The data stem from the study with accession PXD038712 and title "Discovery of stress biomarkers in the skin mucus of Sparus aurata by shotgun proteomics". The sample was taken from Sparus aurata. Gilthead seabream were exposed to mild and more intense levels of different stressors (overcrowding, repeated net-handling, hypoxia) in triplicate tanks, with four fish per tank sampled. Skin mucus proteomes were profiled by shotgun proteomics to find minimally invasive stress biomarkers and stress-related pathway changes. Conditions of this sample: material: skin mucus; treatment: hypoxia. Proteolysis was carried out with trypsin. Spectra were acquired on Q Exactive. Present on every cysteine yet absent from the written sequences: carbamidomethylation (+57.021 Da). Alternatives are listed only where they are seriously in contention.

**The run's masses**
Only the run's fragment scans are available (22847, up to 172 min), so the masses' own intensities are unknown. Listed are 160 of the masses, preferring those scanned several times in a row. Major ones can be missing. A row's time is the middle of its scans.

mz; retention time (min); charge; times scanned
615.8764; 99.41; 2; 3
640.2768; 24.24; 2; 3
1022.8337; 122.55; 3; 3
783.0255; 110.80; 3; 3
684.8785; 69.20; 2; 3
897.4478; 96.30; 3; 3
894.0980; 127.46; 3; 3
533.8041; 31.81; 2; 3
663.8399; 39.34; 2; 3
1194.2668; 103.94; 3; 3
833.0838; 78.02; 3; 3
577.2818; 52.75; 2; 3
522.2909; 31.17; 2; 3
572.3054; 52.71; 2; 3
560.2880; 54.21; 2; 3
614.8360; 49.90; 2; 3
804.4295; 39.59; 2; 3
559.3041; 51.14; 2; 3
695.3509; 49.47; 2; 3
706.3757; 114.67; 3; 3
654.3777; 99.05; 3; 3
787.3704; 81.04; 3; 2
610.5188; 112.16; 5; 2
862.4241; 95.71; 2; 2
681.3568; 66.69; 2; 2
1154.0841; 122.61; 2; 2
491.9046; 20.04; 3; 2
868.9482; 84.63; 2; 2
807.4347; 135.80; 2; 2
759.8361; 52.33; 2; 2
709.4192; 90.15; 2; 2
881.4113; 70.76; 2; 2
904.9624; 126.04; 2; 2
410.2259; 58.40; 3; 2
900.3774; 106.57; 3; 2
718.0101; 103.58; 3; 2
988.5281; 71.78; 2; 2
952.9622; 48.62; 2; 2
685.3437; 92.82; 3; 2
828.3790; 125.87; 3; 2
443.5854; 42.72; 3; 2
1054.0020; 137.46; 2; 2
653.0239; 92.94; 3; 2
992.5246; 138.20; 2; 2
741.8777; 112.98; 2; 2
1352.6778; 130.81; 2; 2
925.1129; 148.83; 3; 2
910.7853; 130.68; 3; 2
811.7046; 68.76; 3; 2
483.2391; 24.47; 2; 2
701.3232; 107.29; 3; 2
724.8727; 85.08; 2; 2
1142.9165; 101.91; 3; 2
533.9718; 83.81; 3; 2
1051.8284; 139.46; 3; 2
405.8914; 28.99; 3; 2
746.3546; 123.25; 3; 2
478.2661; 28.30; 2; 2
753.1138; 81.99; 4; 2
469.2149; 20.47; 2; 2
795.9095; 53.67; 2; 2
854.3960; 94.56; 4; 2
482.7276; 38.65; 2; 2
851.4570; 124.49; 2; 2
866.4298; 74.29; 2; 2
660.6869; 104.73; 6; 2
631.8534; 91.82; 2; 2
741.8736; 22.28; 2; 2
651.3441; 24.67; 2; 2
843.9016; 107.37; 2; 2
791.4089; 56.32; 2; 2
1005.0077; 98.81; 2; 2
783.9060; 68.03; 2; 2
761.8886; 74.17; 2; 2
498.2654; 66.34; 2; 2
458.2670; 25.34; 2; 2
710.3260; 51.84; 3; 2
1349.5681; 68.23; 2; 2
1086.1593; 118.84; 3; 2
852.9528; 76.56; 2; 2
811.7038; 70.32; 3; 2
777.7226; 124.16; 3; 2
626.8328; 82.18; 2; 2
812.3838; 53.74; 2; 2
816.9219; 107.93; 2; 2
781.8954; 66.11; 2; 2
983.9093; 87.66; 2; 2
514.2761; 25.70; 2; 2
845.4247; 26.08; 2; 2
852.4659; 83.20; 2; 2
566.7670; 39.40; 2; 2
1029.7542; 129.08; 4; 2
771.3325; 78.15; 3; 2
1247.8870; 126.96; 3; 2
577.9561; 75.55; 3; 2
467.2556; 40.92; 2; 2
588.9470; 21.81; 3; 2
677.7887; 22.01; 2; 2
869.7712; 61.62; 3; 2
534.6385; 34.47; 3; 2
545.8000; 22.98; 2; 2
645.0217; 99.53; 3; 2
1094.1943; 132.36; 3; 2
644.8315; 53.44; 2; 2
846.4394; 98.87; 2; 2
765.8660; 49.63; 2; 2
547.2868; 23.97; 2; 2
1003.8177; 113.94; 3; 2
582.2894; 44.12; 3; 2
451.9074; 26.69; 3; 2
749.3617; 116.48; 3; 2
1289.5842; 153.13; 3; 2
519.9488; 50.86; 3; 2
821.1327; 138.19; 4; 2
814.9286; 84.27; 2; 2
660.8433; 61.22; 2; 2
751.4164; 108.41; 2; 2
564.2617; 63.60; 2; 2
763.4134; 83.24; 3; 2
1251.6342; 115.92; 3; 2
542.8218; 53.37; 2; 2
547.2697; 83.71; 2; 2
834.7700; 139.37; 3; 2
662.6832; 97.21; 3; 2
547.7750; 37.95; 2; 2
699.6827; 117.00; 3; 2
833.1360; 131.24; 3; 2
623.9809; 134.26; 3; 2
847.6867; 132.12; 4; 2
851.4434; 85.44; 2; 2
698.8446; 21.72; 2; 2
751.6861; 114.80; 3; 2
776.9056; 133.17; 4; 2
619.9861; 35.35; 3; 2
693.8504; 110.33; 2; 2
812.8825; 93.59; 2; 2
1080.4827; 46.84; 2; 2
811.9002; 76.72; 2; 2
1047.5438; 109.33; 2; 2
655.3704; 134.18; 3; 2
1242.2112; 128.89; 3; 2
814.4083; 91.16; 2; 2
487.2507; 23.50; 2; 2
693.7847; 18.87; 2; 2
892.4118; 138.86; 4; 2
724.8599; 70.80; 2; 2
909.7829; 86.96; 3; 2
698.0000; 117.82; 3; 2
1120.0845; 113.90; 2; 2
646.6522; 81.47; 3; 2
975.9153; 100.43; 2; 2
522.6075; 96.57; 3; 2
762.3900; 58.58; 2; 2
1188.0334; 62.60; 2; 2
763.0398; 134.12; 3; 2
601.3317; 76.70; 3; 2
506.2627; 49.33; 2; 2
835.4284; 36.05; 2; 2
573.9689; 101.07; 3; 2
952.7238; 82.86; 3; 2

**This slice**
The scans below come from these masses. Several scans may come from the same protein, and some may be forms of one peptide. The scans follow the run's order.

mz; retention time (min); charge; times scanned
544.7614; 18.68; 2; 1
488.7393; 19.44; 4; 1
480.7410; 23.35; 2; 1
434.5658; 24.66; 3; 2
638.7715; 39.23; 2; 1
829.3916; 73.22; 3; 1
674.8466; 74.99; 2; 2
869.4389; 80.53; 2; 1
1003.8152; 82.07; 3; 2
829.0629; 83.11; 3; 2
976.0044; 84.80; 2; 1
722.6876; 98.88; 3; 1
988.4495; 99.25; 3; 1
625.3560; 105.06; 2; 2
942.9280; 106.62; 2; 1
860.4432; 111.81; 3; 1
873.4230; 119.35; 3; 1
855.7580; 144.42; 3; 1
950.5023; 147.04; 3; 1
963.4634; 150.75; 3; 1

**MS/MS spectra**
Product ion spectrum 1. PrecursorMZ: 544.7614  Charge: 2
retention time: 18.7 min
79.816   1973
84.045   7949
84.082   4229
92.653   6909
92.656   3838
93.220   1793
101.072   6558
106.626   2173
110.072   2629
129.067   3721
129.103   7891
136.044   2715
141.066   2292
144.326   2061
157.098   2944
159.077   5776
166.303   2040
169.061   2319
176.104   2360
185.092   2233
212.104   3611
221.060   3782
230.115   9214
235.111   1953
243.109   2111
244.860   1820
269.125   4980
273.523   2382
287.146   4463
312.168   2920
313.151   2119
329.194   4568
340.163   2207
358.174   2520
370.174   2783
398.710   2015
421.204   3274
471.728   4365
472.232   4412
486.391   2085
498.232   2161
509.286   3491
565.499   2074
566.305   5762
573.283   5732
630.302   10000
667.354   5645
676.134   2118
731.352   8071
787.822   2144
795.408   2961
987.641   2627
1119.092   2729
Interpreted peaks:
329.194  y(3) +GPR
573.283  y(5) +PM(ox)
630.302  y(6) +G
731.352  y(7) +T
129.067  b(2) +GA
230.115  b(3) +T
358.174  b(5) +GA
312.168  y(3)-NH3
509.286  y(5)-CH4SO
566.305  y(6)-CH4SO
667.354  y(7)-CH4SO
421.204  y(9)-H2O++
471.728  y(10)-H2O++
212.104  b(3)-H2O
269.125  b(4)-H2O
340.163  b(5)-H2O
498.232  b(7)-H2O
101.072  a(2)
472.232  y(10)-H2O++ iso1
Candidate: GATGATGPM(ox)GPR 99%

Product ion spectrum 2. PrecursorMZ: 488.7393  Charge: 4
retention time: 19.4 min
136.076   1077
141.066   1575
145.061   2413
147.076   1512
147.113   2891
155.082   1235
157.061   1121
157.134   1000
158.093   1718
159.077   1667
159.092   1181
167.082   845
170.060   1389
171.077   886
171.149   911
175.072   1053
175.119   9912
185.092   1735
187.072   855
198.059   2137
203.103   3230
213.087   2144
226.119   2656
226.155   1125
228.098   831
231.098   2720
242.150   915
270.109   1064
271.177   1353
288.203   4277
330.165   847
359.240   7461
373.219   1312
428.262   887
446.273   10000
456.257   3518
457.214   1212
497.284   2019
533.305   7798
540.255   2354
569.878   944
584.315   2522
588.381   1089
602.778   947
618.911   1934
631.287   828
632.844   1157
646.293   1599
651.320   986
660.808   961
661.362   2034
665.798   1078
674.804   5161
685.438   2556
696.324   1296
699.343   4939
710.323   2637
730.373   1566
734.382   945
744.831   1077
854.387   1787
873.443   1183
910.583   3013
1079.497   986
Interpreted peaks:
175.119  y(1) +R
288.203  y(2) +L
359.240  y(3) +A
446.273  y(4) +S
533.305  y(5) +S
661.362  y(7) +GA
873.443  y(9) +PD
145.061  b(2) +SG
854.387  b(8)
1079.497  b(10) +PQ
540.255  b(10)++
646.293  b(12)++ +PD
674.804  b(13)++ +G
710.323  b(14)++ +A
158.093  y(1)-NH3
271.177  y(2)-NH3
428.262  y(4)-H2O
665.798  b(13)-H2O++
744.831  b(15)-H2O++
651.320  p+++
141.066  int. AS-H2O
147.076  int. SS-CO
157.061  int. SS-H2O
159.077  int. AS
175.072  int. SS
185.092  int. PD-CO
213.087  int. PD
226.119  int. PQ
270.109  int. PDG
Candidate: SGSSNQHRPQPDGASSALR 99%

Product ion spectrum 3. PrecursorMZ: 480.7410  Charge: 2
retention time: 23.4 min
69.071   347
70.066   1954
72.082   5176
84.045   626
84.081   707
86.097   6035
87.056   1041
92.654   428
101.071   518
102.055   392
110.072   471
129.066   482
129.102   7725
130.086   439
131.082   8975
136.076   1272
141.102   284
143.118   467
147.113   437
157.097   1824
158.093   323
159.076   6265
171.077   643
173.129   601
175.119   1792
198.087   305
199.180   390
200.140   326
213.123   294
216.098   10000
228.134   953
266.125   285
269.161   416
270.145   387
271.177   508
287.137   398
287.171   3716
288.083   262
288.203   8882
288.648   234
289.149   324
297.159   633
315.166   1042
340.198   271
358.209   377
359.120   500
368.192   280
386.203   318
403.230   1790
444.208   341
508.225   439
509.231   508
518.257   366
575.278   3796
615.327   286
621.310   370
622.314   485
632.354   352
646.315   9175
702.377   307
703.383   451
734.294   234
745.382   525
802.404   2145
Interpreted peaks:
175.119  y(1) +R
288.203  y(2) +L
403.230  y(3) +D
518.257  y(4) +D
575.278  y(5) +G
646.315  y(6) +A
745.382  y(7) +V
802.404  y(8) +G
159.076  b(2) +SA
216.098  b(3) +G
315.166  b(4) +V
386.203  b(5) +A
158.093  y(1)-NH3
271.177  y(2)-NH3
198.087  b(3)-H2O
297.159  b(4)-H2O
368.192  b(5)-H2O
131.082  a(2)
287.171  a(4)
358.209  a(5)
101.071  int. AG-CO
129.066  int. AG
129.102  int. GV-CO
157.097  int. GV
228.134  int. AGV
288.083  int. GDD
359.120  int. AGDD
72.082  V immonium
86.097  L/I immonium
Candidate: SAGVAGDDLR 99%

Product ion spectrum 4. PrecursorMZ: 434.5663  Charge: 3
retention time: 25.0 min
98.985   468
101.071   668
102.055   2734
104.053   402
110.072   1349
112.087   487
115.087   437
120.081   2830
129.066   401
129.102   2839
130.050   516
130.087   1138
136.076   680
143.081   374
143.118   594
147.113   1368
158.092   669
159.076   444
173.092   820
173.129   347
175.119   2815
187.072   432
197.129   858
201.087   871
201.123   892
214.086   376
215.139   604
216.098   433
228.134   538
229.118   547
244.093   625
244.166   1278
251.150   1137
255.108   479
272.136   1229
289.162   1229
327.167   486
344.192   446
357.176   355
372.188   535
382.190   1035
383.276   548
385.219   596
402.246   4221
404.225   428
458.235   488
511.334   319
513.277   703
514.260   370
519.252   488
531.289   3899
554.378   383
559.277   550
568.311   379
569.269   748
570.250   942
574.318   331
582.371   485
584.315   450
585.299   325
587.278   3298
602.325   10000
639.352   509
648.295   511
Interpreted peaks:
175.119  y(1) +R
289.162  y(2) +N
402.246  y(3) +L
531.289  y(4) +E
602.325  y(5) +A
216.098  b(2) +NT
344.192  b(3) +K
458.235  b(4) +N
587.278  b(5) +E
158.092  y(1)-NH3
272.136  y(2)-NH3
385.219  y(3)-NH3
513.277  y(4)-H2O
514.260  y(4)-NH3
584.315  y(5)-H2O
585.299  y(5)-NH3
327.167  b(3)-NH3
569.269  b(5)-H2O
570.250  b(5)-NH3
173.092  int. AE-CO
201.087  int. AE
228.134  int. LN
244.093  int. NE
357.176  int. NEI
372.188  int. KNE
102.055  E immonium
112.087  R-NH3 immonium
Candidate: NTKNEIAELNR 99%

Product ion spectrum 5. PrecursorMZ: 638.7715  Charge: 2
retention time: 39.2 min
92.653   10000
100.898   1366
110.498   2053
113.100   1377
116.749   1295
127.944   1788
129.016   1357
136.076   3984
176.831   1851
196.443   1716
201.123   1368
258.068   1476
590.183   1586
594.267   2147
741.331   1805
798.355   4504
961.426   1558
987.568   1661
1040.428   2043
Interpreted peaks:
594.267  y(6)
741.331  y(7) +F
798.355  y(8) +G
961.426  y(9) +Y
136.076  Y immonium
Candidate: GGGGSYGFSGGSMR 90%

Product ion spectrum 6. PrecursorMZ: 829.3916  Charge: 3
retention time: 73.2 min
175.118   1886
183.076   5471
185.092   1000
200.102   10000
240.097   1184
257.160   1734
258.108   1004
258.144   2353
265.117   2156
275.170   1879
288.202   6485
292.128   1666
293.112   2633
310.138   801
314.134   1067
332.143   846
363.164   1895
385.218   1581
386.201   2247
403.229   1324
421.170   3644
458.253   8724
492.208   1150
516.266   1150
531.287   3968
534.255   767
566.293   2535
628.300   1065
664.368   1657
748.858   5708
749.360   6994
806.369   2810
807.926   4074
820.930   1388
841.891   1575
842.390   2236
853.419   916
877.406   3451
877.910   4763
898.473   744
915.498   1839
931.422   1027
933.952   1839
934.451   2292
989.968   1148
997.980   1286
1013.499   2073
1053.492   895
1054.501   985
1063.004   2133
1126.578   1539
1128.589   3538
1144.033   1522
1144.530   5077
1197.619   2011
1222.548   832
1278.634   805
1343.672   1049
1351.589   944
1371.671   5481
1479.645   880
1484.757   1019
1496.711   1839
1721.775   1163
Interpreted peaks:
275.170  y(2) +QK
403.229  y(3) +Q
566.293  y(4) +Y
853.419  y(6) +TW
1053.492  y(8) +AE
1496.711  y(12)
748.858  y(12)++
806.369  y(13)++ +N(deam)
841.891  y(14)++ +A
877.406  y(15)++ +A
933.952  y(16)++ +I
997.980  y(17)++ +Q
1144.033  y(19)++ +YE
200.102  b(2) +AQ
363.164  b(3) +Y
492.208  b(4) +E
257.160  y(2)-H2O
258.144  y(2)-NH3
385.218  y(3)-H2O
386.201  y(3)-NH3
183.076  b(2)-NH3
258.108  int. AAN(deam)
421.170  int. QYE
534.255  int. YEQI
749.360  y(12)++ iso1
842.390  y(14)++ iso1
877.910  y(15)++ iso1
934.451  y(16)++ iso1
1054.501  y(8) iso1
Candidate: AQYEQIAAN(deam)SRAEAETWYQQK 99%

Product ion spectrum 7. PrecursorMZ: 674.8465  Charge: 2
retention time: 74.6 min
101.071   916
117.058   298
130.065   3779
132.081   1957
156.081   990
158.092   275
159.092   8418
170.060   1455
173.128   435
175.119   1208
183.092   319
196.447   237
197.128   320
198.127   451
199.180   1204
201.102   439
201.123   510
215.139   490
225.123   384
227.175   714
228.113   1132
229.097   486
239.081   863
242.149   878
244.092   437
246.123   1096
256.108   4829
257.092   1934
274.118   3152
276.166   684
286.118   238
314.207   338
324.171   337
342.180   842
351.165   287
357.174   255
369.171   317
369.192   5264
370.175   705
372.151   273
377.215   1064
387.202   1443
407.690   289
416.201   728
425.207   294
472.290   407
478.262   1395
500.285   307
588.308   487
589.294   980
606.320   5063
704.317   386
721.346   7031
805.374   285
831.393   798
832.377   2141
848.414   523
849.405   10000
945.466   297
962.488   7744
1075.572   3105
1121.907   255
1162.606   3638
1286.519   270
Interpreted peaks:
175.119  y(1) +R
276.166  y(2) +T
377.215  y(3) +T
478.262  y(4) +T
606.320  y(5) +Q
721.346  y(6) +D
849.405  y(7) +Q
425.207  y(7)++
962.488  y(8) +L
1075.572  y(9) +L
1162.606  y(10) +S
274.118  b(2) +WS
387.202  b(3) +L
500.285  b(4) +L
158.092  y(1)-NH3
588.308  y(5)-H2O
589.294  y(5)-NH3
704.317  y(6)-NH3
831.393  y(7)-H2O
832.377  y(7)-NH3
416.201  y(7)-H2O++
945.466  y(8)-NH3
256.108  b(2)-H2O
369.192  b(3)-H2O
246.123  a(2)
472.290  a(4)
173.128  int. SL-CO
199.180  int. LL-CO
201.123  int. SL
227.175  int. LL
242.149  int. LQ
244.092  int. QD
314.207  int. SLL
357.174  int. LQD
372.151  int. QDQ
101.071  Q immonium
159.092  W immonium
Candidate: WSLLQDQTTTR 99%

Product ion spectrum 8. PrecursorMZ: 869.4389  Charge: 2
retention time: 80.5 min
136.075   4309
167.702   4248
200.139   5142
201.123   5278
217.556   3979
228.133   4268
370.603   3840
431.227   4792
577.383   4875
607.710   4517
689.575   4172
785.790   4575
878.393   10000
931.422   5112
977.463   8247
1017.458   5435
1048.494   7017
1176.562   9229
Interpreted peaks:
878.393  y(8)
977.463  y(9) +V
1048.494  y(10) +A
1176.562  y(11) +Q
201.123  b(2) +SL
431.227  b(4)-H2O
Candidate: SLFTIQAVNSNGTTER 90%

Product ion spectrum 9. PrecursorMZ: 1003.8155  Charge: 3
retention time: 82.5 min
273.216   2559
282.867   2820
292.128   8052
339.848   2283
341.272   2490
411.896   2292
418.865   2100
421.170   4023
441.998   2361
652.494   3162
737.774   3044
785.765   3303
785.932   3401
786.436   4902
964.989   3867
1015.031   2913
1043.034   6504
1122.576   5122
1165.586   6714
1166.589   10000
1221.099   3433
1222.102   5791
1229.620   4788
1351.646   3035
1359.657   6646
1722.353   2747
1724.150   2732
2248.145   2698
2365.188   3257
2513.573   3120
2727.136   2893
Interpreted peaks:
785.932  y(13)++
964.989  y(17)++
1043.034  y(19)++ +GV
1165.586  y(22)++ +SSA
1229.620  y(23)++ +Q
1359.657  y(25)++ +EM
292.128  b(2) +YQ
421.170  b(3) +E
1221.099  y(23)-NH3++
786.436  y(13)++ iso1
Candidate: YQEMQSSAGVAGDDLRNTKNEIAELNR 90%

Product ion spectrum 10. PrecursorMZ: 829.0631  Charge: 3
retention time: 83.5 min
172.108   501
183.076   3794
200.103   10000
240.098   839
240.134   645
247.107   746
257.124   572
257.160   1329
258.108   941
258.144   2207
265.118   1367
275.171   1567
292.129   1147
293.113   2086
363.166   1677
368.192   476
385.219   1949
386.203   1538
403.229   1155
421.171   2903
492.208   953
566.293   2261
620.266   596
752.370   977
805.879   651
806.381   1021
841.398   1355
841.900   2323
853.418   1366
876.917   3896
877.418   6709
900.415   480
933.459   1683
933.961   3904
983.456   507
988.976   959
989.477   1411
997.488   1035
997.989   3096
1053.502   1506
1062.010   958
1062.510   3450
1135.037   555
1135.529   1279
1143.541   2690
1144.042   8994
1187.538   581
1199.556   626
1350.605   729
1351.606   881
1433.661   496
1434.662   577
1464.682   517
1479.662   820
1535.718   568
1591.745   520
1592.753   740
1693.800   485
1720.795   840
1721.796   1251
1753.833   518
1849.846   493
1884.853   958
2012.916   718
Against scan 6, this peptide measures about 0.99 Da lighter. The peaks in common include that scan's b(2), b(3), b(4), y(2), y(3), y(4), y(6) and y(8). Shifted by that mass, divided by the ion's charge: scan 6's y(13)++ to 805.879, y(14)++ to 841.398, y(15)++ to 876.917, y(16)++ to 933.459, y(17)++ to 997.488.
Interpreted peaks:
275.171  y(2) +QK
403.229  y(3) +Q
566.293  y(4) +Y
752.370  y(5) +W
853.418  y(6) +T
1053.502  y(8) +AE
805.879  y(13)++
841.398  y(14)++ +A
876.917  y(15)++ +A
933.459  y(16)++ +I
997.488  y(17)++ +Q
1062.010  y(18)++ +E
1143.541  y(19)++ +Y
200.103  b(2) +AQ
363.166  b(3) +Y
492.208  b(4) +E
620.266  b(5) +Q
257.160  y(2)-H2O
258.144  y(2)-NH3
385.219  y(3)-H2O
386.203  y(3)-NH3
1592.753  y(13)-H2O
988.976  y(17)-NH3++
1135.037  y(19)-NH3++
183.076  b(2)-NH3
172.108  a(2)
240.098  int. EQ-H2O
257.124  int. QQ
258.108  int. EQ
265.118  int. YE-CO
292.129  int. QY
293.113  int. YE
421.171  int. QYE
806.381  y(13)++ iso1
841.900  y(14)++ iso1
877.418  y(15)++ iso1
989.477  y(17)-NH3++ iso1
1135.529  y(19)-NH3++ iso1
Candidate: AQYEQIAANSRAEAETWYQQK 99%

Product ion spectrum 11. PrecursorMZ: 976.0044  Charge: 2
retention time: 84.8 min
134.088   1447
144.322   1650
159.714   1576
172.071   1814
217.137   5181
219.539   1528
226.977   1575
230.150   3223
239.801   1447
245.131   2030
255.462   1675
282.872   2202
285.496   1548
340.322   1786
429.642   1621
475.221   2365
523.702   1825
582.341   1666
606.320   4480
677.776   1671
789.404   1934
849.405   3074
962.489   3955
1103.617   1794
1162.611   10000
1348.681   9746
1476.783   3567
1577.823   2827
Relative to scan 7, the neutral mass is about 602.32 Da heavier. Recurring here: that scan's y(5), y(7), y(8) and y(10).
Interpreted peaks:
606.320  y(5)
849.405  y(7) +QD
962.489  y(8) +L
1162.611  y(10) +SL
1348.681  y(11) +W
1476.783  y(12) +K
1577.823  y(13) +T
245.131  b(2) +ML
475.221  b(4) +ET
217.137  a(2)
230.150  int. TK
Candidate: MLETKWSLLQDQTTTR 99%

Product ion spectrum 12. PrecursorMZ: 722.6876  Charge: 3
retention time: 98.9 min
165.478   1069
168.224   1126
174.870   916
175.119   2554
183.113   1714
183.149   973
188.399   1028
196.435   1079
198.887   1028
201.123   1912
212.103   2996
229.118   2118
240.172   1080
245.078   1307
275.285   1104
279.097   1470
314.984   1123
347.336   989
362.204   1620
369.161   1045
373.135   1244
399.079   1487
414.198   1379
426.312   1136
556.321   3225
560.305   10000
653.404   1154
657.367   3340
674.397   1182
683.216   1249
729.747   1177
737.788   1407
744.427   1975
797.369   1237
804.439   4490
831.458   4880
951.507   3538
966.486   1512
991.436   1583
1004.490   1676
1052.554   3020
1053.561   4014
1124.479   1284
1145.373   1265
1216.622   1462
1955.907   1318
Interpreted peaks:
362.204  y(3) +SQK
560.305  y(5) +PT
744.427  y(7) +AL
831.458  y(8) +S
229.118  b(2) +EV
797.369  b(7)-H2O
201.123  a(2)
373.135  int. DQE
414.198  int. PTSQ
Candidate: EVIDQETYDEISALPTSQK 90%

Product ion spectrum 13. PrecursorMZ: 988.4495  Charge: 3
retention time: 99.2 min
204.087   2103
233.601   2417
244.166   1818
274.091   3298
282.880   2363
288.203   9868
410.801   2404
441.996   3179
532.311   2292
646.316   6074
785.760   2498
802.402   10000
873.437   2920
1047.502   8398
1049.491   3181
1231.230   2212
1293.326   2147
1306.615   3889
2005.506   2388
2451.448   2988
Interpreted peaks:
288.203  y(2) +LR
646.316  y(6)
802.402  y(8) +GV
873.437  y(9) +A
1047.502  y(11) +SS
1306.615  y(13) +MQ
Candidate: AEAETWYQQKYQEMQSSAGVAGDDLR with an M+2 precursor 55%

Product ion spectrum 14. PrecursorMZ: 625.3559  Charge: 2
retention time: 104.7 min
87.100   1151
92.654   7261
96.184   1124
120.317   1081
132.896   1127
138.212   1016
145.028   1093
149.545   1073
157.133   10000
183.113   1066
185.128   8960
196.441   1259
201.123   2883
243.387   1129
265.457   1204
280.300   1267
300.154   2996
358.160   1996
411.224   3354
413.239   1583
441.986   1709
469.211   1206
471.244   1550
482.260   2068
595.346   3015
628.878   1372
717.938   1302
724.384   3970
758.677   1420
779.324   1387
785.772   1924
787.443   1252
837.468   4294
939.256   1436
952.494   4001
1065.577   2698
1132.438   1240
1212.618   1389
Interpreted peaks:
411.224  y(3) +TYK
482.260  y(4) +A
595.346  y(5) +I
724.384  y(6) +E
837.468  y(7) +I
952.494  y(8) +D
1065.577  y(9) +L
185.128  b(2) +LA
413.239  b(4) +LD
157.133  a(2)
300.154  int. ALD
358.160  int. DIE
471.244  int. LDIE
Candidate: LALDIEIATYK 99%

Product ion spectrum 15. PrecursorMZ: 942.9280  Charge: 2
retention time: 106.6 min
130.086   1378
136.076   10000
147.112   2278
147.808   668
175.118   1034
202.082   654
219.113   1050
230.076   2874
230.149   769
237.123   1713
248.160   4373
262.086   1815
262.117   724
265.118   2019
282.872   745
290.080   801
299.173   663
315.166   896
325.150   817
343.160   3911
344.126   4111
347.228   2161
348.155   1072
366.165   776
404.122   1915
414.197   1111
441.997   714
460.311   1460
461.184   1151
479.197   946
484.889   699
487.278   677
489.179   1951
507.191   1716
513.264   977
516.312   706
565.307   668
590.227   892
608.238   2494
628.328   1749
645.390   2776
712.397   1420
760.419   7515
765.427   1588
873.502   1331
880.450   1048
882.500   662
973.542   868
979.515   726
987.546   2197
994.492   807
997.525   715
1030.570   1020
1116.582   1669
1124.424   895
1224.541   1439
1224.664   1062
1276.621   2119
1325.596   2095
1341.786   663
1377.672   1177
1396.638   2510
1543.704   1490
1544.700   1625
Interpreted peaks: -
Candidate: no peptide assigned
Some peaks fit a peptide that may have been co-isolated: EVDRIVGLDQVSTGENSGPVNFGAAGLK (3+), giving y(1) 147.112, y(6) 516.312, b(6) 712.397, b(8) 882.500, y(10) 973.542, b(9) 997.525, y(11) 1030.570, b(11) 1224.664

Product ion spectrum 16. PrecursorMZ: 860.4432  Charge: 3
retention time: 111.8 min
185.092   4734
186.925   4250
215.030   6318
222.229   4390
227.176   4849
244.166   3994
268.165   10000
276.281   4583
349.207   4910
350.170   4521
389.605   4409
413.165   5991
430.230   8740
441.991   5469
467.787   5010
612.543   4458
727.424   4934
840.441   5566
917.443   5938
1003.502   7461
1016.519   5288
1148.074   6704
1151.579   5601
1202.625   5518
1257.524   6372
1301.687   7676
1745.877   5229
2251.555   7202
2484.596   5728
Interpreted peaks:
349.207  y(3) +TTK
840.441  y(7)
1003.502  y(8) +Y
1202.625  b(11)
1301.687  b(12) +V
268.165  b(3)-H2O
1016.519  b(9)-H2O
Candidate: VSVVQYSRDPAVQFYLNTYTTK 60%

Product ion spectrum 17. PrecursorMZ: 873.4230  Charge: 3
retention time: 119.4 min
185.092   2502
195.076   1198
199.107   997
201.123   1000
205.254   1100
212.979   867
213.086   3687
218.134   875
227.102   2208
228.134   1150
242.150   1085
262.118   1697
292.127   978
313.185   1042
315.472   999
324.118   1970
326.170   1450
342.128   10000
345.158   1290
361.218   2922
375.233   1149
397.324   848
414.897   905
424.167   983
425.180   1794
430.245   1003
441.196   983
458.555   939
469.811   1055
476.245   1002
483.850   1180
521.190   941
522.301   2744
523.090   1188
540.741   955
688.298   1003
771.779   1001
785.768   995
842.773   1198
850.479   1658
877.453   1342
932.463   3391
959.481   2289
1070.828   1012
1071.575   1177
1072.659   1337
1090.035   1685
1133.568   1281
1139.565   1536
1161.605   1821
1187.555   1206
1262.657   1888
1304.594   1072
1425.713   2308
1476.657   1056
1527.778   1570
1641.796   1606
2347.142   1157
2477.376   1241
Interpreted peaks:
361.218  y(3) +SVR
476.245  y(4) +D
932.463  y(8)
1161.605  y(10) +TK
1262.657  y(11) +T
1425.713  y(12) +Y
877.453  y(15)++ +LNT
213.086  b(2) +DP
342.128  b(3) +E
441.196  b(4) +V
195.076  b(2)-H2O
324.118  b(3)-H2O
185.092  a(2)
326.170  int. PEV
425.180  int. NFY
Candidate: DPEVNFYLNTYTTKEDIVDSVR 90%

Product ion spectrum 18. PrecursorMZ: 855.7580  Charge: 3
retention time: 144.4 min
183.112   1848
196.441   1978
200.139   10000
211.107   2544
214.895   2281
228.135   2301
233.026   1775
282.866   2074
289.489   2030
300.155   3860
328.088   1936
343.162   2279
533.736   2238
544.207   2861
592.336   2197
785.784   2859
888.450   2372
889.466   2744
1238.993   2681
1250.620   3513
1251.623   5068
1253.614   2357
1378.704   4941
Interpreted peaks:
888.450  y(8)
1250.620  y(11) +AQY
1378.704  y(12) +K
228.135  b(2) +NL
343.162  b(3) +D
211.107  b(2)-NH3
200.139  a(2)
300.155  int. VAE
1251.623  y(11) iso1
Candidate: NLDMDSIVAEVKAQYEQIAANSR 60%

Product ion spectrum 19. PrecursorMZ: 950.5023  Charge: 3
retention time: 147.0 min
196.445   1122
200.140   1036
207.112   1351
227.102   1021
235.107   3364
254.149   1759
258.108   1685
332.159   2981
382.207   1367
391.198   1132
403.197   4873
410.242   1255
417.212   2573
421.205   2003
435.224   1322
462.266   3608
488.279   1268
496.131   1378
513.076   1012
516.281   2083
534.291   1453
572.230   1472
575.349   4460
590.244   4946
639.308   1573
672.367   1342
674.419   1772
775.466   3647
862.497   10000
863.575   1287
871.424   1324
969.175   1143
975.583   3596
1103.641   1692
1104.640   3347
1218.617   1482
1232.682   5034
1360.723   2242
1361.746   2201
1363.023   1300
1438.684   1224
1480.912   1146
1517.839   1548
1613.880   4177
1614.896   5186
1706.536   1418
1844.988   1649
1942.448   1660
Interpreted peaks:
462.266  y(4)
575.349  y(5) +L
674.419  y(6) +V
775.466  y(7) +T
862.497  y(8) +S
975.583  y(9) +L
1103.641  y(10) +Q
1232.682  y(11) +E
1613.880  y(15)
235.107  b(2) +YA
435.224  b(4) +LS
534.291  b(5) +V
672.367  y(12)-NH3++
417.212  b(4)-H2O
516.281  b(5)-H2O
207.112  a(2)
227.102  int. PE
254.149  int. PGV
258.108  int. QE
382.207  int. PGVQ
590.244  int. PEFTD
639.308  int. PGVQEQ
1614.896  y(15) iso1
Candidate: YALSVPEFTDLPGVQEQLSTVLSTVR 99%

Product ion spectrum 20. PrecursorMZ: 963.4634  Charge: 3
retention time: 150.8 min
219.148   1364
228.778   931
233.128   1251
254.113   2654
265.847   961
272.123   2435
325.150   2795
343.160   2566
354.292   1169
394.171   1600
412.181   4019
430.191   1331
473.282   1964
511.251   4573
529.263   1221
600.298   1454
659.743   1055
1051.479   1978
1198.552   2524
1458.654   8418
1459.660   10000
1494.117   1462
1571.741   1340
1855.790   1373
Interpreted peaks:
473.282  y(5)
1051.479  y(10)
1198.552  y(11) +F
1458.654  y(13) +PY
1571.741  y(14) +L
272.123  b(3) +(ac)-AGT
343.160  b(4) +A
430.191  b(5) +S
529.263  b(6) +V
600.298  b(7) +A
254.113  b(3)-H2O
325.150  b(4)-H2O
412.181  b(5)-H2O
511.251  b(6)-H2O
1459.660  y(13) iso1
Candidate: (ac)-AGTASVAGEVFVDALPYFDQGYDAAGVR 90%

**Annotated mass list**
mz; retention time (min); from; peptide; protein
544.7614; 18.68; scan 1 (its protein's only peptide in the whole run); GATGATGPM(ox)GPR; COL10A1 (rests on one peptide)
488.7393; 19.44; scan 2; SGSSNQHRPQPDGASSALR; LLGL2
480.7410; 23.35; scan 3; SAGVAGDDLR; Keratin 5 (A0A671UA90) (or a close relative)
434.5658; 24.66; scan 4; NTKNEIAELNR; Keratin 5 (A0A671UA90) (or a close relative)
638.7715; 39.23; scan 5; GGGGSYGFSGGSMR; Keratin 5 (A0A671UA90) (or a close relative)
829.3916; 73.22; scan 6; AQYEQIAAN(deam)SRAEAETWYQQK; Keratin 5 (A0A671UA90) (or a close relative)
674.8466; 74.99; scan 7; WSLLQDQTTTR; Keratin 5 (A0A671UA90) (or a close relative)
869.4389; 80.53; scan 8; SLFTIQAVNSNGTTER; USP11
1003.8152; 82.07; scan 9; YQEMQSSAGVAGDDLRNTKNEIAELNR; Keratin 5 (A0A671UA90) (or a close relative)
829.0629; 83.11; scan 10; AQYEQIAANSRAEAETWYQQK; Keratin 5 (A0A671UA90) (or a close relative)
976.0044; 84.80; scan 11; MLETKWSLLQDQTTTR; Keratin 5 (A0A671UA90) (or a close relative)
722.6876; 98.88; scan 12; EVIDQETYDEISALPTSQK; PYD and CARD domain containing (A0A671Y652)
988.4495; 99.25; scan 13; AEAETWYQQKYQEMQSSAGVAGDDLR with an M+2 precursor (uncertain); Keratin 5 (A0A671UA90) (or a close relative), if the peptide is right
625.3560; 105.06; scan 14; LALDIEIATYK; Keratin 5 (A0A671UA90) (or a close relative)
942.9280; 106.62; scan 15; unlabelled; -
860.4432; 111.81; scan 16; VSVVQYSRDPAVQFYLNTYTTK (uncertain); COL6A3, if the peptide is right
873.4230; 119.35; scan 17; DPEVNFYLNTYTTKEDIVDSVR; COL6A3
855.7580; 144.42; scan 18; NLDMDSIVAEVKAQYEQIAANSR (uncertain); Keratin 5 (A0A671UA90) (or a close relative), if the peptide is right
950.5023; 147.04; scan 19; YALSVPEFTDLPGVQEQLSTVLSTVR; a variant or close relative of COL6A3
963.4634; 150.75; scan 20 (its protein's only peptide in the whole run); (ac)-AGTASVAGEVFVDALPYFDQGYDAAGVR; BCAS2 (rests on one peptide)

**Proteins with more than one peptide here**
- Scans 3, 4, 5, 6, 7, 9, 10, 11 and 14: 8 peptides of Keratin 5 (LOC115584555, A0A671UA90). These scans cover residues 23-36, 185-200, 332-379 and 449-459 of its 561 residues. Scans 13 and 18 may belong here too.
- Scans 17 and 19: 2 peptides of Collagen type VI alpha 3 chain (COL6A3, A0A671VCD1) or of its close relatives. Scan 16 may belong here too.